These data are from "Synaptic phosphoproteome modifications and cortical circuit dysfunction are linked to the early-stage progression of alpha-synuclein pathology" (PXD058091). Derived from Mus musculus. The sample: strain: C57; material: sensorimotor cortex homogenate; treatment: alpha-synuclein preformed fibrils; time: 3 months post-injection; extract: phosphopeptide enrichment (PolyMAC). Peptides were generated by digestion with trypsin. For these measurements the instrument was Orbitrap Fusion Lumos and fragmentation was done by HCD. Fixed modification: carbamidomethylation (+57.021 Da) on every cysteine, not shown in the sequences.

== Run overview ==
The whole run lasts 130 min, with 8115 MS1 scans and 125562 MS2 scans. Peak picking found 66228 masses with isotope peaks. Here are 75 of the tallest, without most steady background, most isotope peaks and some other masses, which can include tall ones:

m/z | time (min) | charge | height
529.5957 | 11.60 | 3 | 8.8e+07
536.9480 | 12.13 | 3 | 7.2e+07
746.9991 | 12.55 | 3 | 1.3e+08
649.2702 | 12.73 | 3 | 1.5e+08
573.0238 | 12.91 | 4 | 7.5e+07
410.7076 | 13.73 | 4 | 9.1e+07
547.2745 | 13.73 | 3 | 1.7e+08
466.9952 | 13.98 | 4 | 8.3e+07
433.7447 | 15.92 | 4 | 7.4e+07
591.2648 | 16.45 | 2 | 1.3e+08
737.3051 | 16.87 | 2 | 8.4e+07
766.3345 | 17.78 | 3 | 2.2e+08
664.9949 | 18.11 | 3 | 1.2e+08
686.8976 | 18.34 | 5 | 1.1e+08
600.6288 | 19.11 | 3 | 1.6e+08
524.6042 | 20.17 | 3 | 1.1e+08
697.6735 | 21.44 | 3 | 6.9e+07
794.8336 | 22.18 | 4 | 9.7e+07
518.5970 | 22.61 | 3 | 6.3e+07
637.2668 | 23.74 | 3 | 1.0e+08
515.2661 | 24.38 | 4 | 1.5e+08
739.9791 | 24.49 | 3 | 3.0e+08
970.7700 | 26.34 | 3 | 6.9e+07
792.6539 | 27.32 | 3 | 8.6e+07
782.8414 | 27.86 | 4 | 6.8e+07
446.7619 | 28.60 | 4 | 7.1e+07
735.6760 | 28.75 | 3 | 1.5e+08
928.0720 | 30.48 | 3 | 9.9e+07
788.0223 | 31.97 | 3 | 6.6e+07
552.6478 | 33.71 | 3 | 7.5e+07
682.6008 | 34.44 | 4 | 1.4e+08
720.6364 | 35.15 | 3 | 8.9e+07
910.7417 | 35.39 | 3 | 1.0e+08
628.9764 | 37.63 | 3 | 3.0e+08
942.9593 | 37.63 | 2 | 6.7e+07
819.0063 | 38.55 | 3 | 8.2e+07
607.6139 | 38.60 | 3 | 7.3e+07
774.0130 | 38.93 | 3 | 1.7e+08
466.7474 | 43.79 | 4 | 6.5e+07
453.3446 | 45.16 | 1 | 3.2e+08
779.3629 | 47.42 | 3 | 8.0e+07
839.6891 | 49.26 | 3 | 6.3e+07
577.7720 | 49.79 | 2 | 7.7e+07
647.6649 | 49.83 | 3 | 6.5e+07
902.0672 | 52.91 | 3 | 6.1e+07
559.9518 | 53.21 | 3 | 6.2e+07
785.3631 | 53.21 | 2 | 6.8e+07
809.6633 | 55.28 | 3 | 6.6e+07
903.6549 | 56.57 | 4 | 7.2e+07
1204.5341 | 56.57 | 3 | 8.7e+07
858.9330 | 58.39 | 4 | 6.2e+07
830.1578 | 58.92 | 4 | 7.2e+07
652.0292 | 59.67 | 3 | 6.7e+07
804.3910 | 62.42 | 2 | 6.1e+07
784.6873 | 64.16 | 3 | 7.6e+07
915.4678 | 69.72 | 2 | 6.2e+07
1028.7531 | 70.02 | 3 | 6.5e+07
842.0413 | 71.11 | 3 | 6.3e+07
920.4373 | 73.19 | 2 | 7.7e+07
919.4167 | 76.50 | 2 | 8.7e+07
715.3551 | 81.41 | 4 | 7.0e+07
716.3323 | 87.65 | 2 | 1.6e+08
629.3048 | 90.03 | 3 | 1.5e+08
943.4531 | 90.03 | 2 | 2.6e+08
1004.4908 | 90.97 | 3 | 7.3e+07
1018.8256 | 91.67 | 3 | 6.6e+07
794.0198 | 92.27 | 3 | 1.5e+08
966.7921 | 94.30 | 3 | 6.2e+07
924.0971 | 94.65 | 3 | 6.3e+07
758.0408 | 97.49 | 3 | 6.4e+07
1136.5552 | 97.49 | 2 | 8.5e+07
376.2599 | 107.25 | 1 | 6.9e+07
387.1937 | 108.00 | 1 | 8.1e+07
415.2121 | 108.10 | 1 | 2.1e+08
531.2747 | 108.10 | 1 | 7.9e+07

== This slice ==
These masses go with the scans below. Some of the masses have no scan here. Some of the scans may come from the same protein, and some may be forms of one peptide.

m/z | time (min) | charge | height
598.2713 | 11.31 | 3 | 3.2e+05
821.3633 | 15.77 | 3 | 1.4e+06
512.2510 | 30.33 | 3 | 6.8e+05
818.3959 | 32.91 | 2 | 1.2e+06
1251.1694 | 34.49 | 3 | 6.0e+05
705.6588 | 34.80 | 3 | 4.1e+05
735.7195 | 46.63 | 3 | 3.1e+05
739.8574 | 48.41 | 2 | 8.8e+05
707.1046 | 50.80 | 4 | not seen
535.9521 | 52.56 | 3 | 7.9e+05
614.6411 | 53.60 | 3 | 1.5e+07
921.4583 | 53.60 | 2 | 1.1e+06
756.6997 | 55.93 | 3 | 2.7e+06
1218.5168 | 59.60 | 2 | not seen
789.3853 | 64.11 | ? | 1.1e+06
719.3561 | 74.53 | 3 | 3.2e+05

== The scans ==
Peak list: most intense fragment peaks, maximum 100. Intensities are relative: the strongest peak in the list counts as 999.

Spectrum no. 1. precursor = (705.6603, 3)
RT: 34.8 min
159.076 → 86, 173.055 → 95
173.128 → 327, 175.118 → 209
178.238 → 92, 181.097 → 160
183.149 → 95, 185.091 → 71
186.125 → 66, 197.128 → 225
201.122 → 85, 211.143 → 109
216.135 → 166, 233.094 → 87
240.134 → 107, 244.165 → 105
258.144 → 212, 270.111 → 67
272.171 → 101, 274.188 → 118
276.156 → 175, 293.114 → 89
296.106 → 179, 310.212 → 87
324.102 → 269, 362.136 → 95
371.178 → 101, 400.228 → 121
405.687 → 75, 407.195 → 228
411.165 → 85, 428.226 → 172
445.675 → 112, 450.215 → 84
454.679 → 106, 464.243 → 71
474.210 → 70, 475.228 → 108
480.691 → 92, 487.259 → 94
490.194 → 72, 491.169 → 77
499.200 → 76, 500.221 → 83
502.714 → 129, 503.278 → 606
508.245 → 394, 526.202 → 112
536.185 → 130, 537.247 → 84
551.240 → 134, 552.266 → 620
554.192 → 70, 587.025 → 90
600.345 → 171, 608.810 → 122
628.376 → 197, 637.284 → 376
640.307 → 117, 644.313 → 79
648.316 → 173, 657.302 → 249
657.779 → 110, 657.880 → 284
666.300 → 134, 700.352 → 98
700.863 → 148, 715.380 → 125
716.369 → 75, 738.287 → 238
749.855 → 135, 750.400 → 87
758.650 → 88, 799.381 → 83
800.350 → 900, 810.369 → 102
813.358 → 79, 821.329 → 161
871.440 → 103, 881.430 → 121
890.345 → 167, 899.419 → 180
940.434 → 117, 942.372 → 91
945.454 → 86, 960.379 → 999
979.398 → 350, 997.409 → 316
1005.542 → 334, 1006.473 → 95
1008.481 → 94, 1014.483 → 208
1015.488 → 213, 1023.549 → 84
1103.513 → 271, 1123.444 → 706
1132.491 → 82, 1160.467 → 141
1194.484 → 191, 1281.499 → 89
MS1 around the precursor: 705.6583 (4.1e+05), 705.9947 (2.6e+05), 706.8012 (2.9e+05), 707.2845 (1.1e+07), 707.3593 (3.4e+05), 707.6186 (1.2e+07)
Plausible peptides:
1. ASSSADVGISKS[+79.9663]TEDLSPQR (prob. 0.65)
2. ASSSADVGIS[+79.9663]KSTEDLSPQR (prob. 0.10)
3. ASSSADVGISKST[+79.9663]EDLSPQR (prob. 0.05)
Marked peaks for the leading candidate: y1 +R (175.12) | y3 +PQ (400.23) | y4 +S (487.26) | y5 +L (600.35) | y6 +D (715.38) | y8 +TE (945.45) | b2 +AS (159.08) | y9-H3PO4 (1014.48) | y13-H3PO4++ (700.35) | y9-H3PO4 isotope (1015.49)

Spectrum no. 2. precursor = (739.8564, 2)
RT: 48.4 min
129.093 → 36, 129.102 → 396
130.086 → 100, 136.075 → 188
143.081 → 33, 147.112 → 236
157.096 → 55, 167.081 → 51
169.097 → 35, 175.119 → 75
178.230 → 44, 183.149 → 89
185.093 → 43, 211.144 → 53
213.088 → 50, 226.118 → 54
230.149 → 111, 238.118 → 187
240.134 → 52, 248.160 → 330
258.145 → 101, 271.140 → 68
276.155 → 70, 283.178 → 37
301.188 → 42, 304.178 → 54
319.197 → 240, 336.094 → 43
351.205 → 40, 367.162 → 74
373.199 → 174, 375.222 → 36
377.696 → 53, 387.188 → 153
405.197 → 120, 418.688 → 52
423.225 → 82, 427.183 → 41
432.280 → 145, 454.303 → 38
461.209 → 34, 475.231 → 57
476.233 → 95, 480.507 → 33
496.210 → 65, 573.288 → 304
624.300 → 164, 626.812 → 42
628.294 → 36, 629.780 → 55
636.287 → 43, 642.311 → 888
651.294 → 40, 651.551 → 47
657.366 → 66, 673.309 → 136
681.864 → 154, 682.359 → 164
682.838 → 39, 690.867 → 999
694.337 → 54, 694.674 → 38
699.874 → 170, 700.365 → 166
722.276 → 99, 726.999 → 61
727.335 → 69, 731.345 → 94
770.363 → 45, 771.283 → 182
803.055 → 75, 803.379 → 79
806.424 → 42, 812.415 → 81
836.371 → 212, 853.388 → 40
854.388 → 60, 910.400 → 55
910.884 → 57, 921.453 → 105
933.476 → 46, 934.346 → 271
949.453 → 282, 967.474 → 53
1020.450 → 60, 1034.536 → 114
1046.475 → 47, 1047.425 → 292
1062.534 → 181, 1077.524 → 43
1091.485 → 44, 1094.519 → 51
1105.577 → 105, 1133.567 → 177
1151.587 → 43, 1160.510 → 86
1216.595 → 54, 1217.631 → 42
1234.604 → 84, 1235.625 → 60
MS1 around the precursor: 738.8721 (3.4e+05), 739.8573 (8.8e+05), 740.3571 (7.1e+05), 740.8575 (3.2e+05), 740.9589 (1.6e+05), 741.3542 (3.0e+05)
Plausible peptides:
1. RFS[+79.9663]GNEYILATK (prob. 0.99)
Marked peaks: y1 +K (147.11) | y2 +T (248.16) | y3 +A (319.20) | y4 +L (432.28) | b2 +RF (304.18) | b6 (771.28) | b7 +Y (934.35) | b8 +I (1047.43) | b9 +L (1160.51) | y1-H2O (129.10) | y1-NH3 (130.09) | y2-H2O (230.15) | y3-H2O (301.19) | b3-H3PO4 (373.20) | b6-H3PO4 (673.31) | b7-H3PO4 (836.37) | b7-H3PO4++ (418.69) | b8-H3PO4 (949.45) | b8-H3PO4++ (475.23) | b9-H3PO4 (1062.53) | b10-H3PO4 (1133.57) | b11-H3PO4 (1234.60) | precursor-H3PO4++ (690.87) | precursor-NH3++ (731.35) | imm(Y) (136.08)

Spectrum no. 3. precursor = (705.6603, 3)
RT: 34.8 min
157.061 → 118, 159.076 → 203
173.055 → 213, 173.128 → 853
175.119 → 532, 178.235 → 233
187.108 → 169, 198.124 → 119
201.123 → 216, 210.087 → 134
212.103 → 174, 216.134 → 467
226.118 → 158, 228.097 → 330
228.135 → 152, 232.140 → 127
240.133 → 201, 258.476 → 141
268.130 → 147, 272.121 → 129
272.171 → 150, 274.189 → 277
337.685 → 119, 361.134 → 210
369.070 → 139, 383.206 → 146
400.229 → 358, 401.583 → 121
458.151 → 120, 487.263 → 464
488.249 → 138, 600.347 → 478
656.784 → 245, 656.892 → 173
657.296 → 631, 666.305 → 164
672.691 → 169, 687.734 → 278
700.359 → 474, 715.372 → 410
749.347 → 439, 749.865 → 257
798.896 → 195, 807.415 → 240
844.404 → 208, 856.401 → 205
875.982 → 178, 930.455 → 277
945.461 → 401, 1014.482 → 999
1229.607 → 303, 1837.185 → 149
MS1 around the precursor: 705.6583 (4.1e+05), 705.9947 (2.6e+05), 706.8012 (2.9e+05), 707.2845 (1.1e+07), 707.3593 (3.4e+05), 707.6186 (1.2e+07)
Plausible peptides:
1. ASSSADVGISKS[+79.9663]TEDLSPQR (prob. 0.90)
2. ASSSADVGIS[+79.9663]KSTEDLSPQR (prob. 0.05)
Marked peaks for the leading candidate: y1 +R (175.12) | y3 +PQ (400.23) | y4 +S (487.26) | y5 +L (600.35) | y6 +D (715.37) | y7 +E (844.40) | y8 +T (945.46) | y13++ (749.35) | y14++ +V (798.90) | y15++ +D (856.40) | b2 +AS (159.08) | y3-NH3 (383.21) | y9-H3PO4 (1014.48) | y11-H3PO4 (1229.61) | y13-H3PO4++ (700.36) | y15-H3PO4++ (807.42) | b3-H2O (228.10) | internal IS-CO (173.13) | internal PQ-CO (198.12) | internal IS (201.12) | internal SK (216.13) | internal PQ (226.12) | internal DVG (272.12) | internal SSAD (361.13)

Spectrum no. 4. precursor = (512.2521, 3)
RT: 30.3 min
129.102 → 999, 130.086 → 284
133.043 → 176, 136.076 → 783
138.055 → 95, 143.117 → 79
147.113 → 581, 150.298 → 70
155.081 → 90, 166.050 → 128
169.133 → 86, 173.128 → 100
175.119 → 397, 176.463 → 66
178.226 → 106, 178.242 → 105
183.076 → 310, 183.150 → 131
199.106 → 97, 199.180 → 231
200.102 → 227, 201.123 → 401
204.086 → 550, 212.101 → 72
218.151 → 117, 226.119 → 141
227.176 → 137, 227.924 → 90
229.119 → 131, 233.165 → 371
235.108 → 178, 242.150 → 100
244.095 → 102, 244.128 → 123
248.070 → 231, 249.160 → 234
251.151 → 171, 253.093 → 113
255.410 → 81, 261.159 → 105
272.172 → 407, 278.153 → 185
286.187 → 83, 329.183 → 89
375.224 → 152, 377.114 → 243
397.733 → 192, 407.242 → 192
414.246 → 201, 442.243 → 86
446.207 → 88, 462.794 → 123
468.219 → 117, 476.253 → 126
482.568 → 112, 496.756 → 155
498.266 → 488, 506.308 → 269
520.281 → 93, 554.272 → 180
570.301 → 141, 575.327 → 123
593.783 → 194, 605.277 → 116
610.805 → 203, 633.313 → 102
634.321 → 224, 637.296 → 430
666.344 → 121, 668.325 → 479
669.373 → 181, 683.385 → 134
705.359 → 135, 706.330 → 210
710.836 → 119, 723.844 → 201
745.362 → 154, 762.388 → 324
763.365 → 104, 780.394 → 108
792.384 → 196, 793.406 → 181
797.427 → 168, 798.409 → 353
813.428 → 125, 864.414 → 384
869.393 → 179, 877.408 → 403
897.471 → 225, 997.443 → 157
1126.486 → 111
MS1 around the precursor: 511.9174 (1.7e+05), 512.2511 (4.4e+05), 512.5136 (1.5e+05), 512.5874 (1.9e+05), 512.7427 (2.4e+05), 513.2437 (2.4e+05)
Plausible peptides:
1. AQDLDKTQDELMK (prob. 0.99)
Marked peaks: y1 +K (147.11) | y2 +M (278.15) | y4 +EL (520.28) | y6 +QD (763.37) | y7 +T (864.41) | y8++ +K (496.76) | y9++ +D (554.27) | y10++ +L (610.81) | y11++ +D (668.33) | b2 +AQ (200.10) | y1-H2O (129.10) | y1-NH3 (130.09) | y6-H2O (745.36) | y12-NH3++ (723.84) | b2-NH3 (183.08) | b10-H2O (1126.49)

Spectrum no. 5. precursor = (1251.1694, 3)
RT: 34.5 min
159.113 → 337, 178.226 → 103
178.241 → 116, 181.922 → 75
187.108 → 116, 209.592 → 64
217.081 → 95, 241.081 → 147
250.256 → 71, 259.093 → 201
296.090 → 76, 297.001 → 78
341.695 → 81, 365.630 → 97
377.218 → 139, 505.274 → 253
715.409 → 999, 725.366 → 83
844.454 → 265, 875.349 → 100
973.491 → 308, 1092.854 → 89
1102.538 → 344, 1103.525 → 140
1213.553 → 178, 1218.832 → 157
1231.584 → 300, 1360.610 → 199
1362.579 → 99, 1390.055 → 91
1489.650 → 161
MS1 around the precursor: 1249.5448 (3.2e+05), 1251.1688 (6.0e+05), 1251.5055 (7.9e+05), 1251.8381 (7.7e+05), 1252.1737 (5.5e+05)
Plausible peptides:
1. SVS[+79.9663]ETSEDKKDEESDEEEEEEEEEEPLGATTR (prob. 0.25)
2. SVSETS[+79.9663]EDKKDEESDEEEEEEEEEEPLGATTR (prob. 0.25)
3. SVSETSEDKKDEES[+79.9663]DEEEEEEEEEEPLGATTR (prob. 0.25)
4. SVSET[+79.9663]SEDKKDEESDEEEEEEEEEEPLGATTR (prob. 0.15)
Marked peaks for the leading candidate: y3 +TTR (377.22) | y5 +GA (505.27) | y7 +PL (715.41) | y8 +E (844.45) | y9 +E (973.49) | y10 +E (1102.54) | y11 +E (1231.58) | y12 +E (1360.61) | y13 +E (1489.65) | b2 +SV (187.11) | y11-H2O (1213.55) | a2 (159.11) | internal SE (217.08) | internal EE-H2O (241.08) | internal EE (259.09)

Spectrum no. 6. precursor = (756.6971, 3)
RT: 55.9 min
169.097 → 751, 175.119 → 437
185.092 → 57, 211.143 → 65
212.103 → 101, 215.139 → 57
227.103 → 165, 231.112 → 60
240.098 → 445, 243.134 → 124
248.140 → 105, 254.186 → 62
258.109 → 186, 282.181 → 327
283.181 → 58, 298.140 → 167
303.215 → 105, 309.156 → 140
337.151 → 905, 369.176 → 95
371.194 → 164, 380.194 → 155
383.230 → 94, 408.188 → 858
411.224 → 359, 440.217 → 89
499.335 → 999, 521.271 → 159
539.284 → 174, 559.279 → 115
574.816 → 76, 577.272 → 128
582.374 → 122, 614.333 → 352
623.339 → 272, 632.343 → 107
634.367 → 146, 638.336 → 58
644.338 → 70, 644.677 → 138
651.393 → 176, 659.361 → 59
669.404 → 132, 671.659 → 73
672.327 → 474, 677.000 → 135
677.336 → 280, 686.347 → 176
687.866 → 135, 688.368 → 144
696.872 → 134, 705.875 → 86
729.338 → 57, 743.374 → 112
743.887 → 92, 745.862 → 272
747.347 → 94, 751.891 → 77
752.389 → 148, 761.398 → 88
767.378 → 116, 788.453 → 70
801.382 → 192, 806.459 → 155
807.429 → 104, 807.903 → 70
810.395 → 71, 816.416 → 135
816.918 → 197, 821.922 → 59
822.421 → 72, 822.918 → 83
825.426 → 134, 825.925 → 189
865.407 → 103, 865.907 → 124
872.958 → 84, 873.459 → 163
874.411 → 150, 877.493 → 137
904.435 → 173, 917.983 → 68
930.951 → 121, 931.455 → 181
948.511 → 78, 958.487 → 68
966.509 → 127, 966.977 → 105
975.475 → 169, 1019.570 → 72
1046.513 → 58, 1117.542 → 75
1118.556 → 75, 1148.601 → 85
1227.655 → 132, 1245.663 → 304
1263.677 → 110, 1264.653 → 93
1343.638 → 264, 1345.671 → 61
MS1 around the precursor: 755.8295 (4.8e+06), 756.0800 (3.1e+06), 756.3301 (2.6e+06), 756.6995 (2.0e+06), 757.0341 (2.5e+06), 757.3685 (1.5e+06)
Plausible peptides:
1. [-17.0265]-QQPALEQFPEAAAHST[+79.9663]PVKR (prob. 0.95)
Marked peaks: y1 +R (175.12) | y2 +K (303.22) | y4 +PV (499.34) | y6 +ST[+79.9663] (767.38) | y7 +H (904.44) | y8 +A (975.48) | y9 +A (1046.51) | y10 +A (1117.54) | y10++ (559.28) | y12 +PE (1343.64) | y12++ (672.33) | y13++ +F (745.86) | y15++ +EQ (874.41) | y16++ +L (930.95) | y18+++ +PA (677.00) | b2 +[-17.0265]-QQ (240.10) | b3 +P (337.15) | b4 +A (408.19) | b5 +L (521.27) | y5-H3PO4 (582.37) | y6-H3PO4 (669.40) | y7-H3PO4 (806.46) | y8-H3PO4 (877.49) | y10-H3PO4 (1019.57) | y11-H3PO4++ (574.82) | y12-H3PO4 (1245.66) | y12-H3PO4++ (623.34) | y13-H3PO4++ (696.87) | y14-NH3++ (801.38) | y15-H3PO4++ (825.43) | y15-H2O++ (865.41) | y15-NH3++ (865.91) | a2 (212.10) | a3 (309.16) | a4 (380.19) | internal PA (169.10) | internal LE-CO (215.14) | internal PE (227.10) | internal LE (243.13) | internal EQ (258.11) | internal PAL (282.18) | internal PEA (298.14) | internal PEAA (369.18) | internal LEQ (371.19) | internal PALE (411.22) | internal PALEQ (539.28) | internal PEAAAH (577.27) | internal PALEQF (686.35) | y18+++ isotope (677.34) | y15-H3PO4++ isotope (825.93) | y16++ isotope (931.46)

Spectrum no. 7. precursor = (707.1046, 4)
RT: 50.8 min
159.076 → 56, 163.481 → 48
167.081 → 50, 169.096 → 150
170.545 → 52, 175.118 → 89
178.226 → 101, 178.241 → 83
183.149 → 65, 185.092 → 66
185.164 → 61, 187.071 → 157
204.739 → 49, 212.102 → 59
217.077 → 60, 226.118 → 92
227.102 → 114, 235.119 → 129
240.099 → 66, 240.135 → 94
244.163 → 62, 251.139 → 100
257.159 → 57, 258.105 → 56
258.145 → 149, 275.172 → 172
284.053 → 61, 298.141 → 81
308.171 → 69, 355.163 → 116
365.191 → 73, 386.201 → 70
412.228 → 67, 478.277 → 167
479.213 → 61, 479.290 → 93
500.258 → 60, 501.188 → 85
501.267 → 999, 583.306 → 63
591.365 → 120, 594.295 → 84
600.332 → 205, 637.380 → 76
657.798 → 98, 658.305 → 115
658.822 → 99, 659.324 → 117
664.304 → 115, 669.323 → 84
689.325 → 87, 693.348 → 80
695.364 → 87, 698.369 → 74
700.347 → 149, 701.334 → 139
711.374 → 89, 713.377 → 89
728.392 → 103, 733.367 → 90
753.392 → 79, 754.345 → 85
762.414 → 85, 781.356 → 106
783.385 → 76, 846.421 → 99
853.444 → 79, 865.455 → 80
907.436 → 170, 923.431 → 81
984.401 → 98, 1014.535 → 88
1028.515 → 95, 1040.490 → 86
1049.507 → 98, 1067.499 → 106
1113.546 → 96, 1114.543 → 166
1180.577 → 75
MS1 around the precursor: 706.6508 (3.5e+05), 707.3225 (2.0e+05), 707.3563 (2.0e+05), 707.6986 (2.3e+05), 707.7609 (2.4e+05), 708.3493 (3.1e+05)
Plausible peptides:
1. LGHGLLSGEYSKPALESGDGEQVPEQK (prob. 0.90)
Marked peaks: y2 +QK (275.17) | y4 +PE (501.27) | y4++ (251.14) | y5 +V (600.33) | y6 +Q (728.39) | y22+++ (783.39) | b3 +LGH (308.17) | b4 +G (365.19) | b5 +L (478.28) | b6 +L (591.37) | b11 (1114.54) | b15++ (762.41) | b21++ (1049.51) | b22++ +Q (1113.55) | y2-H2O (257.16) | y2-NH3 (258.15) | y3-H2O (386.20) | y5-NH3 (583.31) | y6-NH3 (711.37) | b21-H2O++ (1040.49) | internal PEQ (355.16)

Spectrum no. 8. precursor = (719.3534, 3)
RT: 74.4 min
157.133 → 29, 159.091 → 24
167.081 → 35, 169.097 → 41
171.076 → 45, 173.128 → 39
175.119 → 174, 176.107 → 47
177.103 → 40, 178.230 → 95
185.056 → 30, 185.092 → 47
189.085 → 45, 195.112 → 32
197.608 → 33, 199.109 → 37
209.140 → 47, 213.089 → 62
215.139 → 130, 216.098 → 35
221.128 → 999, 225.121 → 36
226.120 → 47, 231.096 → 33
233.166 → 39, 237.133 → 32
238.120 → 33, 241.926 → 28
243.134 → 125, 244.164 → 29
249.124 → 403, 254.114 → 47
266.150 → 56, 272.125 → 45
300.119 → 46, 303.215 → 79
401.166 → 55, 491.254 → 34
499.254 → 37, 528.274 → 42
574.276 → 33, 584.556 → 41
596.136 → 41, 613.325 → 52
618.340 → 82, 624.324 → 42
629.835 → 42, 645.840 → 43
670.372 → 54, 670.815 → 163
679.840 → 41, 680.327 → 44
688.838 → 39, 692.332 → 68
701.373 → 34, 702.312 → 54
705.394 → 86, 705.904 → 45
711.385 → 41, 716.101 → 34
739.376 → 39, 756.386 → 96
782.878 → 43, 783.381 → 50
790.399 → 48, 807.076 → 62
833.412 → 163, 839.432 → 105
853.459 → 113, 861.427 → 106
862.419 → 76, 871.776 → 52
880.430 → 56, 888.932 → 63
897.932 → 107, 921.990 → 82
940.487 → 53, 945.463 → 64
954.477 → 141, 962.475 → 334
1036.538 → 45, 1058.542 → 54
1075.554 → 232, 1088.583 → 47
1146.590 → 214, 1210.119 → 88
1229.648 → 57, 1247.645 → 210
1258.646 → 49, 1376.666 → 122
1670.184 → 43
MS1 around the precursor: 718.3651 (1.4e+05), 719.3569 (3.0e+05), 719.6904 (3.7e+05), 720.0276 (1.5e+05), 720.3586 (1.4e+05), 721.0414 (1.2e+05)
Plausible peptides:
1. TFLETSTETALTNEWEKR (prob. 0.99)
Marked peaks: y1 +R (175.12) | y2 +K (303.22) | y4 +WE (618.34) | y6 +NE (861.43) | y7 +T (962.48) | y8 +L (1075.55) | y9 +A (1146.59) | y10 +T (1247.65) | y10++ (624.32) | y11 +E (1376.67) | y11++ (688.84) | y12++ +T (739.38) | y13++ +S (782.88) | y14++ +T (833.41) | y15++ +E (897.93) | y16++ +L (954.48) | b2 +TF (249.12) | b4 +LE (491.25) | y8-NH3 (1058.54) | y10-H2O (1229.65) | y11-H2O++ (679.84) | y11-NH3++ (680.33) | y15-H2O++ (888.93) | y16-H2O++ (945.46) | a2 (221.13) | internal ET-H2O (213.09) | internal LT (215.14) | internal TN (216.10) | internal ET (231.10) | internal LE (243.13) | imm(W) (159.09) | y13++ isotope (783.38)

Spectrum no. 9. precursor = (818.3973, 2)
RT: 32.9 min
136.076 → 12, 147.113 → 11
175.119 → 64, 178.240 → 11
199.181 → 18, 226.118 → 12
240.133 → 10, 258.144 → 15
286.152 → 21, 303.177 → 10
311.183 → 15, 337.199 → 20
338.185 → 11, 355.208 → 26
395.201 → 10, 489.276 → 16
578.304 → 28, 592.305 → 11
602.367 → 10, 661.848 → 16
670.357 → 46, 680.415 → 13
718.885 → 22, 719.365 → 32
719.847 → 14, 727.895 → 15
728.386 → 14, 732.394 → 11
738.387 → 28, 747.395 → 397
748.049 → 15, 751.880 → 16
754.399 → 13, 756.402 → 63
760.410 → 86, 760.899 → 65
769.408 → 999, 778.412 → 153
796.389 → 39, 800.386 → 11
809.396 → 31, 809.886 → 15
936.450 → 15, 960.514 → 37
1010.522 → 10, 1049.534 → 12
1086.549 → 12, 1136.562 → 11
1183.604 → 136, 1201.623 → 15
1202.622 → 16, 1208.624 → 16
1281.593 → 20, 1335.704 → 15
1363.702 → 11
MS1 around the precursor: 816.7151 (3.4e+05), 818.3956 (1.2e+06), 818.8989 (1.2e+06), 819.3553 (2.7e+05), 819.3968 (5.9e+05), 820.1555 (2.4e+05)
Plausible peptides:
1. TPRPGS[+79.9663]AESALSVQR (prob. 0.55)
2. TPRPGSAES[+79.9663]ALSVQR (prob. 0.45)
Marked peaks for the leading candidate: y1 +R (175.12) | y2 +Q (303.18) | y4 +SV (489.28) | y5 +L (602.37) | y9 (960.51) | y12 +PGS[+79.9663] (1281.59) | b3 +TPR (355.21) | y2-NH3 (286.15) | y11-H3PO4 (1086.55) | y12-H3PO4 (1183.60) | y12-H3PO4++ (592.31) | y13-H3PO4++ (670.36) | y14-H3PO4++ (718.89) | b3-H2O (337.20) | b3-NH3 (338.19) | b6-H3PO4 (578.30) | b10-H3PO4 (936.45) | b11-H3PO4 (1049.53) | b12-H3PO4 (1136.56) | b14-H3PO4 (1363.70) | precursor-H3PO4++ (769.41) | precursor-H2O++ (809.40) | precursor-NH3++ (809.89) | internal RPG (311.18)

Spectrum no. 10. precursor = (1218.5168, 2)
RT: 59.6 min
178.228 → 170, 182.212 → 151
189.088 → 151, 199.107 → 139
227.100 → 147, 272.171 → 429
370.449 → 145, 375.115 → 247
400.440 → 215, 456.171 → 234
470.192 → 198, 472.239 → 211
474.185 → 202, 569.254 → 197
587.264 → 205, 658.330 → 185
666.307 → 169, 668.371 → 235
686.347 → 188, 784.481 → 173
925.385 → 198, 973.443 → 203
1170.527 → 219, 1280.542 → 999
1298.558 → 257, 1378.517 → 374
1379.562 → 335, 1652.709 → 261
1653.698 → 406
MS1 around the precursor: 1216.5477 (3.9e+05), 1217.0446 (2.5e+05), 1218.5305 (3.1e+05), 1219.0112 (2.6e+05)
Plausible peptides:
1. GSDDVLVSGEVPECEVGHMS[+79.9663]PR (prob. 0.90)
Marked peaks: y2 +PR (272.17) | y11 (1378.52) | y16++ (925.39) | b4 (375.12) | b5 +V (474.19) | b6 +L (587.26) | b7 +V (686.35) | y4-H3PO4 (472.24) | y6-H3PO4 (666.31) | y11-H3PO4 (1280.54) | y15-H3PO4 (1652.71) | b5-H2O (456.17) | b6-H2O (569.25)

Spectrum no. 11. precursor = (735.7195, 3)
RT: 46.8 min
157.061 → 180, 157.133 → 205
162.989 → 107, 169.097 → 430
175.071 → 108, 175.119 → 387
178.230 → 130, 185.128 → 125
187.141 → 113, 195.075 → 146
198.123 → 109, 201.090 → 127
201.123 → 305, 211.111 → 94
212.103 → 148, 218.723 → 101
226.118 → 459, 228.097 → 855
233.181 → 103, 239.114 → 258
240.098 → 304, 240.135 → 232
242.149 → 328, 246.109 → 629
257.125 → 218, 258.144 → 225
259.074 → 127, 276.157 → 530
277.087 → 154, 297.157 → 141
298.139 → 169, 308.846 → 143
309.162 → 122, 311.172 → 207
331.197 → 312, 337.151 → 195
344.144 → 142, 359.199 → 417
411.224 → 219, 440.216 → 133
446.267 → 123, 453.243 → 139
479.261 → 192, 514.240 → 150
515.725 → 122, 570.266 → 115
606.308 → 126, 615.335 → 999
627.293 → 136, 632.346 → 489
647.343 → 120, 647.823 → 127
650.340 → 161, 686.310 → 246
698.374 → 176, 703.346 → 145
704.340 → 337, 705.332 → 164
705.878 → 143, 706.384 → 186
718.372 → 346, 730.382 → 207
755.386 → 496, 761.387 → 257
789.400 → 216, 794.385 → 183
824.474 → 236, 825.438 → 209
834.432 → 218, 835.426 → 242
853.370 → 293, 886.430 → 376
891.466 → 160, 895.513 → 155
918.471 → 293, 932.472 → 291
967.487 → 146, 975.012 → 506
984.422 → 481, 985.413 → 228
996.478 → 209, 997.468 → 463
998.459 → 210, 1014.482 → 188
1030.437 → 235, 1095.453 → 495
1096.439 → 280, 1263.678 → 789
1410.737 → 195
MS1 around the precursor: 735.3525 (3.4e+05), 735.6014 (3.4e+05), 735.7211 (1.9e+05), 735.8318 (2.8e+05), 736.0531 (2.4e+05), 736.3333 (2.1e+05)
Plausible peptides:
1. QQPALEQFPEAAAHSTPVKR (prob. 0.90)
Marked peaks: y1 +R (175.12) | y7 (824.47) | y8 +A (895.51) | y12 (1263.68) | y12++ (632.35) | y13 +F (1410.74) | y13++ (705.88) | y15++ +EQ (834.43) | y18++ +PAL (975.01) | b2 +QQ (257.13) | y14-NH3++ (761.39) | b2-H2O (239.11) | b2-NH3 (240.10) | b3-NH3 (337.15) | b15-H2O++ (794.39) | internal QPA (297.16) | internal PEA (298.14) | internal PALE (411.22) | internal PEAAA (440.22) | y13++ isotope (706.38)

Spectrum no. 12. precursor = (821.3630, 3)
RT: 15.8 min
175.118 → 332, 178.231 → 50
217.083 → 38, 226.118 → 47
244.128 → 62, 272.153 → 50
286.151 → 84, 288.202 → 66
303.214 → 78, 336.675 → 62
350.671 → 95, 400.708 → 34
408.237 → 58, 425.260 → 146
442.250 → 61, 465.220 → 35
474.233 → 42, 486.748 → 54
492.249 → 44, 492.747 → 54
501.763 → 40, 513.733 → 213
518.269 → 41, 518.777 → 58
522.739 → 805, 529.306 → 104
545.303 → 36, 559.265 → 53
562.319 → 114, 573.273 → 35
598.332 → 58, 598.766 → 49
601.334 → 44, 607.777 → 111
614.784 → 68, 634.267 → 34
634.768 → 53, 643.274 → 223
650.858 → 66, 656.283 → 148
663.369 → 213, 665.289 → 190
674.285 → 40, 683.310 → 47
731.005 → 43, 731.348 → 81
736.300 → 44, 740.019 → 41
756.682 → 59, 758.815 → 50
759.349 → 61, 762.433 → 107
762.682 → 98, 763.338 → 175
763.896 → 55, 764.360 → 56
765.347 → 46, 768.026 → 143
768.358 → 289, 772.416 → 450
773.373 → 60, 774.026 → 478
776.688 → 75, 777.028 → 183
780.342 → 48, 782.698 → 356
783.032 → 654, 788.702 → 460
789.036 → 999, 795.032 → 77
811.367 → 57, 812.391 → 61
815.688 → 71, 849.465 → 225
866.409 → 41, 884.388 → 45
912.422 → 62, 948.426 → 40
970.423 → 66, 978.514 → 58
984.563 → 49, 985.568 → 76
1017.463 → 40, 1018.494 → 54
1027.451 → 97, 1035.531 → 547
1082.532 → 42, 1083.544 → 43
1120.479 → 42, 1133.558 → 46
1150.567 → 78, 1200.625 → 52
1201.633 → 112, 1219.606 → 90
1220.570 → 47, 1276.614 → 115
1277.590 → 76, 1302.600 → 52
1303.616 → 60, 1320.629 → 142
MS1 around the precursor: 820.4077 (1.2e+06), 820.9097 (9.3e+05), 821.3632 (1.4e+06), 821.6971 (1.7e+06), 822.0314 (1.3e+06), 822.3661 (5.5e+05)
Plausible peptides:
1. ERREEQTDTS[+79.9663]DGESVTHHIR (prob. 0.70)
2. ERREEQTDT[+79.9663]SDGESVTHHIR (prob. 0.25)
Marked peaks for the leading candidate: y1 +R (175.12) | y2 +I (288.20) | y3 +H (425.26) | y4 +H (562.32) | y5 +T (663.37) | y6 +V (762.43) | y7 +S (849.47) | y8 +E (978.51) | y9 +G (1035.53) | y9++ (518.27) | y10 +D (1150.57) | b2 +ER (286.15) | b3 +R (442.25) | b5++ +EE (350.67) | b7++ +QT (465.22) | b8++ +D (522.74) | y3-NH3 (408.24) | y9-NH3 (1018.49) | y12-H3PO4 (1320.63) | b5-NH3 (683.31) | b6-NH3 (811.37) | b7-NH3 (912.42) | b8-NH3 (1027.45) | b8-H2O++ (513.73) | b10-H3PO4++ (607.78) | b11-H3PO4++ (665.29) | b17-H3PO4++ (970.42) | precursor-H3PO4+++ (788.70) | precursor-NH3+++ (815.69) | precursor-H3PO4+++ isotope (789.04)

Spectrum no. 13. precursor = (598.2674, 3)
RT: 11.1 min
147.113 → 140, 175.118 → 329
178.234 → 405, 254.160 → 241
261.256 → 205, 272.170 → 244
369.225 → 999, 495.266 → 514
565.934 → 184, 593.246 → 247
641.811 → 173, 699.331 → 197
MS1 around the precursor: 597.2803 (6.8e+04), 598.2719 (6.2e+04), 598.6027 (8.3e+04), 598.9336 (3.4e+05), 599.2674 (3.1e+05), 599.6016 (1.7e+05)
Plausible peptides:
1. RPKEEDTS[+79.9663]AGTGDPPR (prob. 0.50)
2. RPKEEDT[+79.9663]SAGTGDPPR (prob. 0.30)
Marked peaks for the leading candidate: y1 +R (175.12) | y2 +P (272.17) | y3 +P (369.23) | b2 +RP (254.16)

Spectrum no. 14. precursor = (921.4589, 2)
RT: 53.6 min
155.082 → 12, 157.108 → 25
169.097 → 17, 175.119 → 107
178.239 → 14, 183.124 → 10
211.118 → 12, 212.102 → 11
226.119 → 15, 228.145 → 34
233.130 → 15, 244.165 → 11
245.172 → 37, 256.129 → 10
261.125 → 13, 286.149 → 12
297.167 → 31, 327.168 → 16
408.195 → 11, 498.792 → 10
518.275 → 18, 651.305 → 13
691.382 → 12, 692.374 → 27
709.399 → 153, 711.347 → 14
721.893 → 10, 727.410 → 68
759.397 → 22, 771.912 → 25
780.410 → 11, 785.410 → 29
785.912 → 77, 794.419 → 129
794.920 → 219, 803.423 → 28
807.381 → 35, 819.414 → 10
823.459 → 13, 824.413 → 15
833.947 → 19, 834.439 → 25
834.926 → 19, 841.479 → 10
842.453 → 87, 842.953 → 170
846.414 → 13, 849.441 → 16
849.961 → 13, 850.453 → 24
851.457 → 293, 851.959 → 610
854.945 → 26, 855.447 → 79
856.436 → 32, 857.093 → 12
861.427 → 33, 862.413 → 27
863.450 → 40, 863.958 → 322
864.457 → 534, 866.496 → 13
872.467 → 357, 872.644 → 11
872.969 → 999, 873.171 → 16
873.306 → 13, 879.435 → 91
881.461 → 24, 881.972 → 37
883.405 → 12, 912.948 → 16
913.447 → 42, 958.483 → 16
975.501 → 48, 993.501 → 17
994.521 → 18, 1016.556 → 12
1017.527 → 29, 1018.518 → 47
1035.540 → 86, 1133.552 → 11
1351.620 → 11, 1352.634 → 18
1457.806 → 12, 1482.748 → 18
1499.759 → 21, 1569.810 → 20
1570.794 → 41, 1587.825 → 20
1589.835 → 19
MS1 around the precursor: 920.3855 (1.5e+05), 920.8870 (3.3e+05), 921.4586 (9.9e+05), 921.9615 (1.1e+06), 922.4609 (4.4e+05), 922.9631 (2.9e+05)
Plausible peptides:
1. RAS[+79.9663]ALIDRPAPYFER (prob. 0.99)
Marked peaks: y1 +R (175.12) | y5 (711.35) | y7 +PA (879.44) | y8 +R (1035.54) | y8++ (518.28) | b2 +RA (228.15) | b7 (807.38) | y1-H2O (157.11) | y2-H2O (286.15) | y7-H2O (861.43) | y7-NH3 (862.41) | y8-H2O (1017.53) | y8-NH3 (1018.52) | y9-NH3 (1133.55) | y14-H3PO4 (1587.83) | y14-H3PO4++ (794.42) | b2-NH3 (211.12) | b3-H3PO4 (297.17) | b7-H3PO4 (709.40) | b14-H3PO4 (1569.81) | b14-H3PO4++ (785.41) | precursor-H3PO4++ (872.47) | precursor-NH3++ (912.95) | internal PYF (408.20) | y14-H3PO4++ isotope (794.92)

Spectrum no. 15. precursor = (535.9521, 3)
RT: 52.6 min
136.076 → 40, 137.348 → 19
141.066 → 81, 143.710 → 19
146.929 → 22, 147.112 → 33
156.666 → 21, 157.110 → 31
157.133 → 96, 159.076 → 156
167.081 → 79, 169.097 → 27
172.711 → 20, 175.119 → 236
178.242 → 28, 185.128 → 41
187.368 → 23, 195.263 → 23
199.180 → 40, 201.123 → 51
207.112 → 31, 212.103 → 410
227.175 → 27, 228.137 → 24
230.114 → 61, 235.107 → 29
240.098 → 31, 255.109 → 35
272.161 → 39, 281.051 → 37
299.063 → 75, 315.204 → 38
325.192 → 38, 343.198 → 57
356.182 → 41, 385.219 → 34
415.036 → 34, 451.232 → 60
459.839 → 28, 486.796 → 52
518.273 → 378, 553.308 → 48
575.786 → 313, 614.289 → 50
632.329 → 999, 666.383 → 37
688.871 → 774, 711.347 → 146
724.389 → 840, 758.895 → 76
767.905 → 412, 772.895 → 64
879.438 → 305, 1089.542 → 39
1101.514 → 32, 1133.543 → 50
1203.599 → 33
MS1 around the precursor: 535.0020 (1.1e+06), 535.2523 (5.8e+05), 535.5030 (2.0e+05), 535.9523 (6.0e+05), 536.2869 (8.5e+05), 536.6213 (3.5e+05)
Compared with scan 14, this peptide measures about 236.07 Da lighter. Recurring here: scan 14's y1, y5, y7 and y8++.
Plausible peptides:
1. ASALIDRPAPYFER (prob. 0.99)
Marked peaks: y1 +R (175.12) | y3 +FE (451.23) | y4 +Y (614.29) | y5 +P (711.35) | y7 +PA (879.44) | y8++ +R (518.27) | y9++ +D (575.79) | y10++ +I (632.33) | y11++ +L (688.87) | y12++ +A (724.39) | y13++ +S (767.91) | b2 +AS (159.08) | b3 +A (230.11) | b4 +L (343.20) | y1-H2O (157.11) | y9-NH3 (1133.54) | y13-H2O++ (758.90) | b2-H2O (141.07) | b3-H2O (212.10) | a4 (315.20) | internal AL-CO (157.13) | internal PA (169.10) | internal AL (185.13) | internal LI-CO (199.18) | internal LI (227.18) | internal SAL (272.16) | internal IDR (385.22) | imm(Y) (136.08)

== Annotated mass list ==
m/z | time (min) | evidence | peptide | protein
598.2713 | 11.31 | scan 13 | RPKEEDTS[+79.9663]AGTGDPPR (uncertain) | Usp5, if the peptide is right
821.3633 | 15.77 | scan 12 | ERREEQTDTS[+79.9663]DGESVTHHIR (site uncertain) | Gnl1
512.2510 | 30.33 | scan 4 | AQDLDKTQDELMK | Epb41l3
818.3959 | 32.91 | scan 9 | TPRPGS[+79.9663]AESALSVQR (site uncertain) | Zdhhc8
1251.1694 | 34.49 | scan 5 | SVS[+79.9663]ETSEDKKDEESDEEEEEEEEEEPLGATTR (site uncertain) | Bod1l
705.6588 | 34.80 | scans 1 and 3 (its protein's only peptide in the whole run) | ASSSADVGISKS[+79.9663]TEDLSPQR (site uncertain) | Erbin (rests on one peptide)
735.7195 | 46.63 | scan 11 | QQPALEQFPEAAAHSTPVKR | Epb41l3
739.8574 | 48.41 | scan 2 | RFS[+79.9663]GNEYILATK | Pde8a
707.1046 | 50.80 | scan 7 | LGHGLLSGEYSKPALESGDGEQVPEQK | Usp5
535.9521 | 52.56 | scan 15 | ASALIDRPAPYFER | Epb41l3
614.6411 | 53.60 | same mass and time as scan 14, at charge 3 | RAS[+79.9663]ALIDRPAPYFER | Epb41l3
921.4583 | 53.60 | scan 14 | RAS[+79.9663]ALIDRPAPYFER | Epb41l3
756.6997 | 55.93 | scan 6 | [-17.0265]-QQPALEQFPEAAAHST[+79.9663]PVKR | Epb41l3
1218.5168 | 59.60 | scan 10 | GSDDVLVSGEVPECEVGHMS[+79.9663]PR | Bod1l
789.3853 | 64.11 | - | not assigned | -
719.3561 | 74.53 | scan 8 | TFLETSTETALTNEWEKR | Epb41l3

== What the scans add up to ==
- Scans 4, 6, 8, 11, 14 and 15: 5 peptides of Band 4.1-like protein 3 (Epb41l3, Q9WV92). These scans cover residues 49-68, 426-440, 557-569 and 580-597 of its 929 residues.
- Scans 5 and 10: 2 peptides of Biorientation of chromosomes in cell division protein 1-like 1 (Bod1l, E9Q6J5). These scans cover residues 1982-2003 and 2907-2938 of its 3032 residues.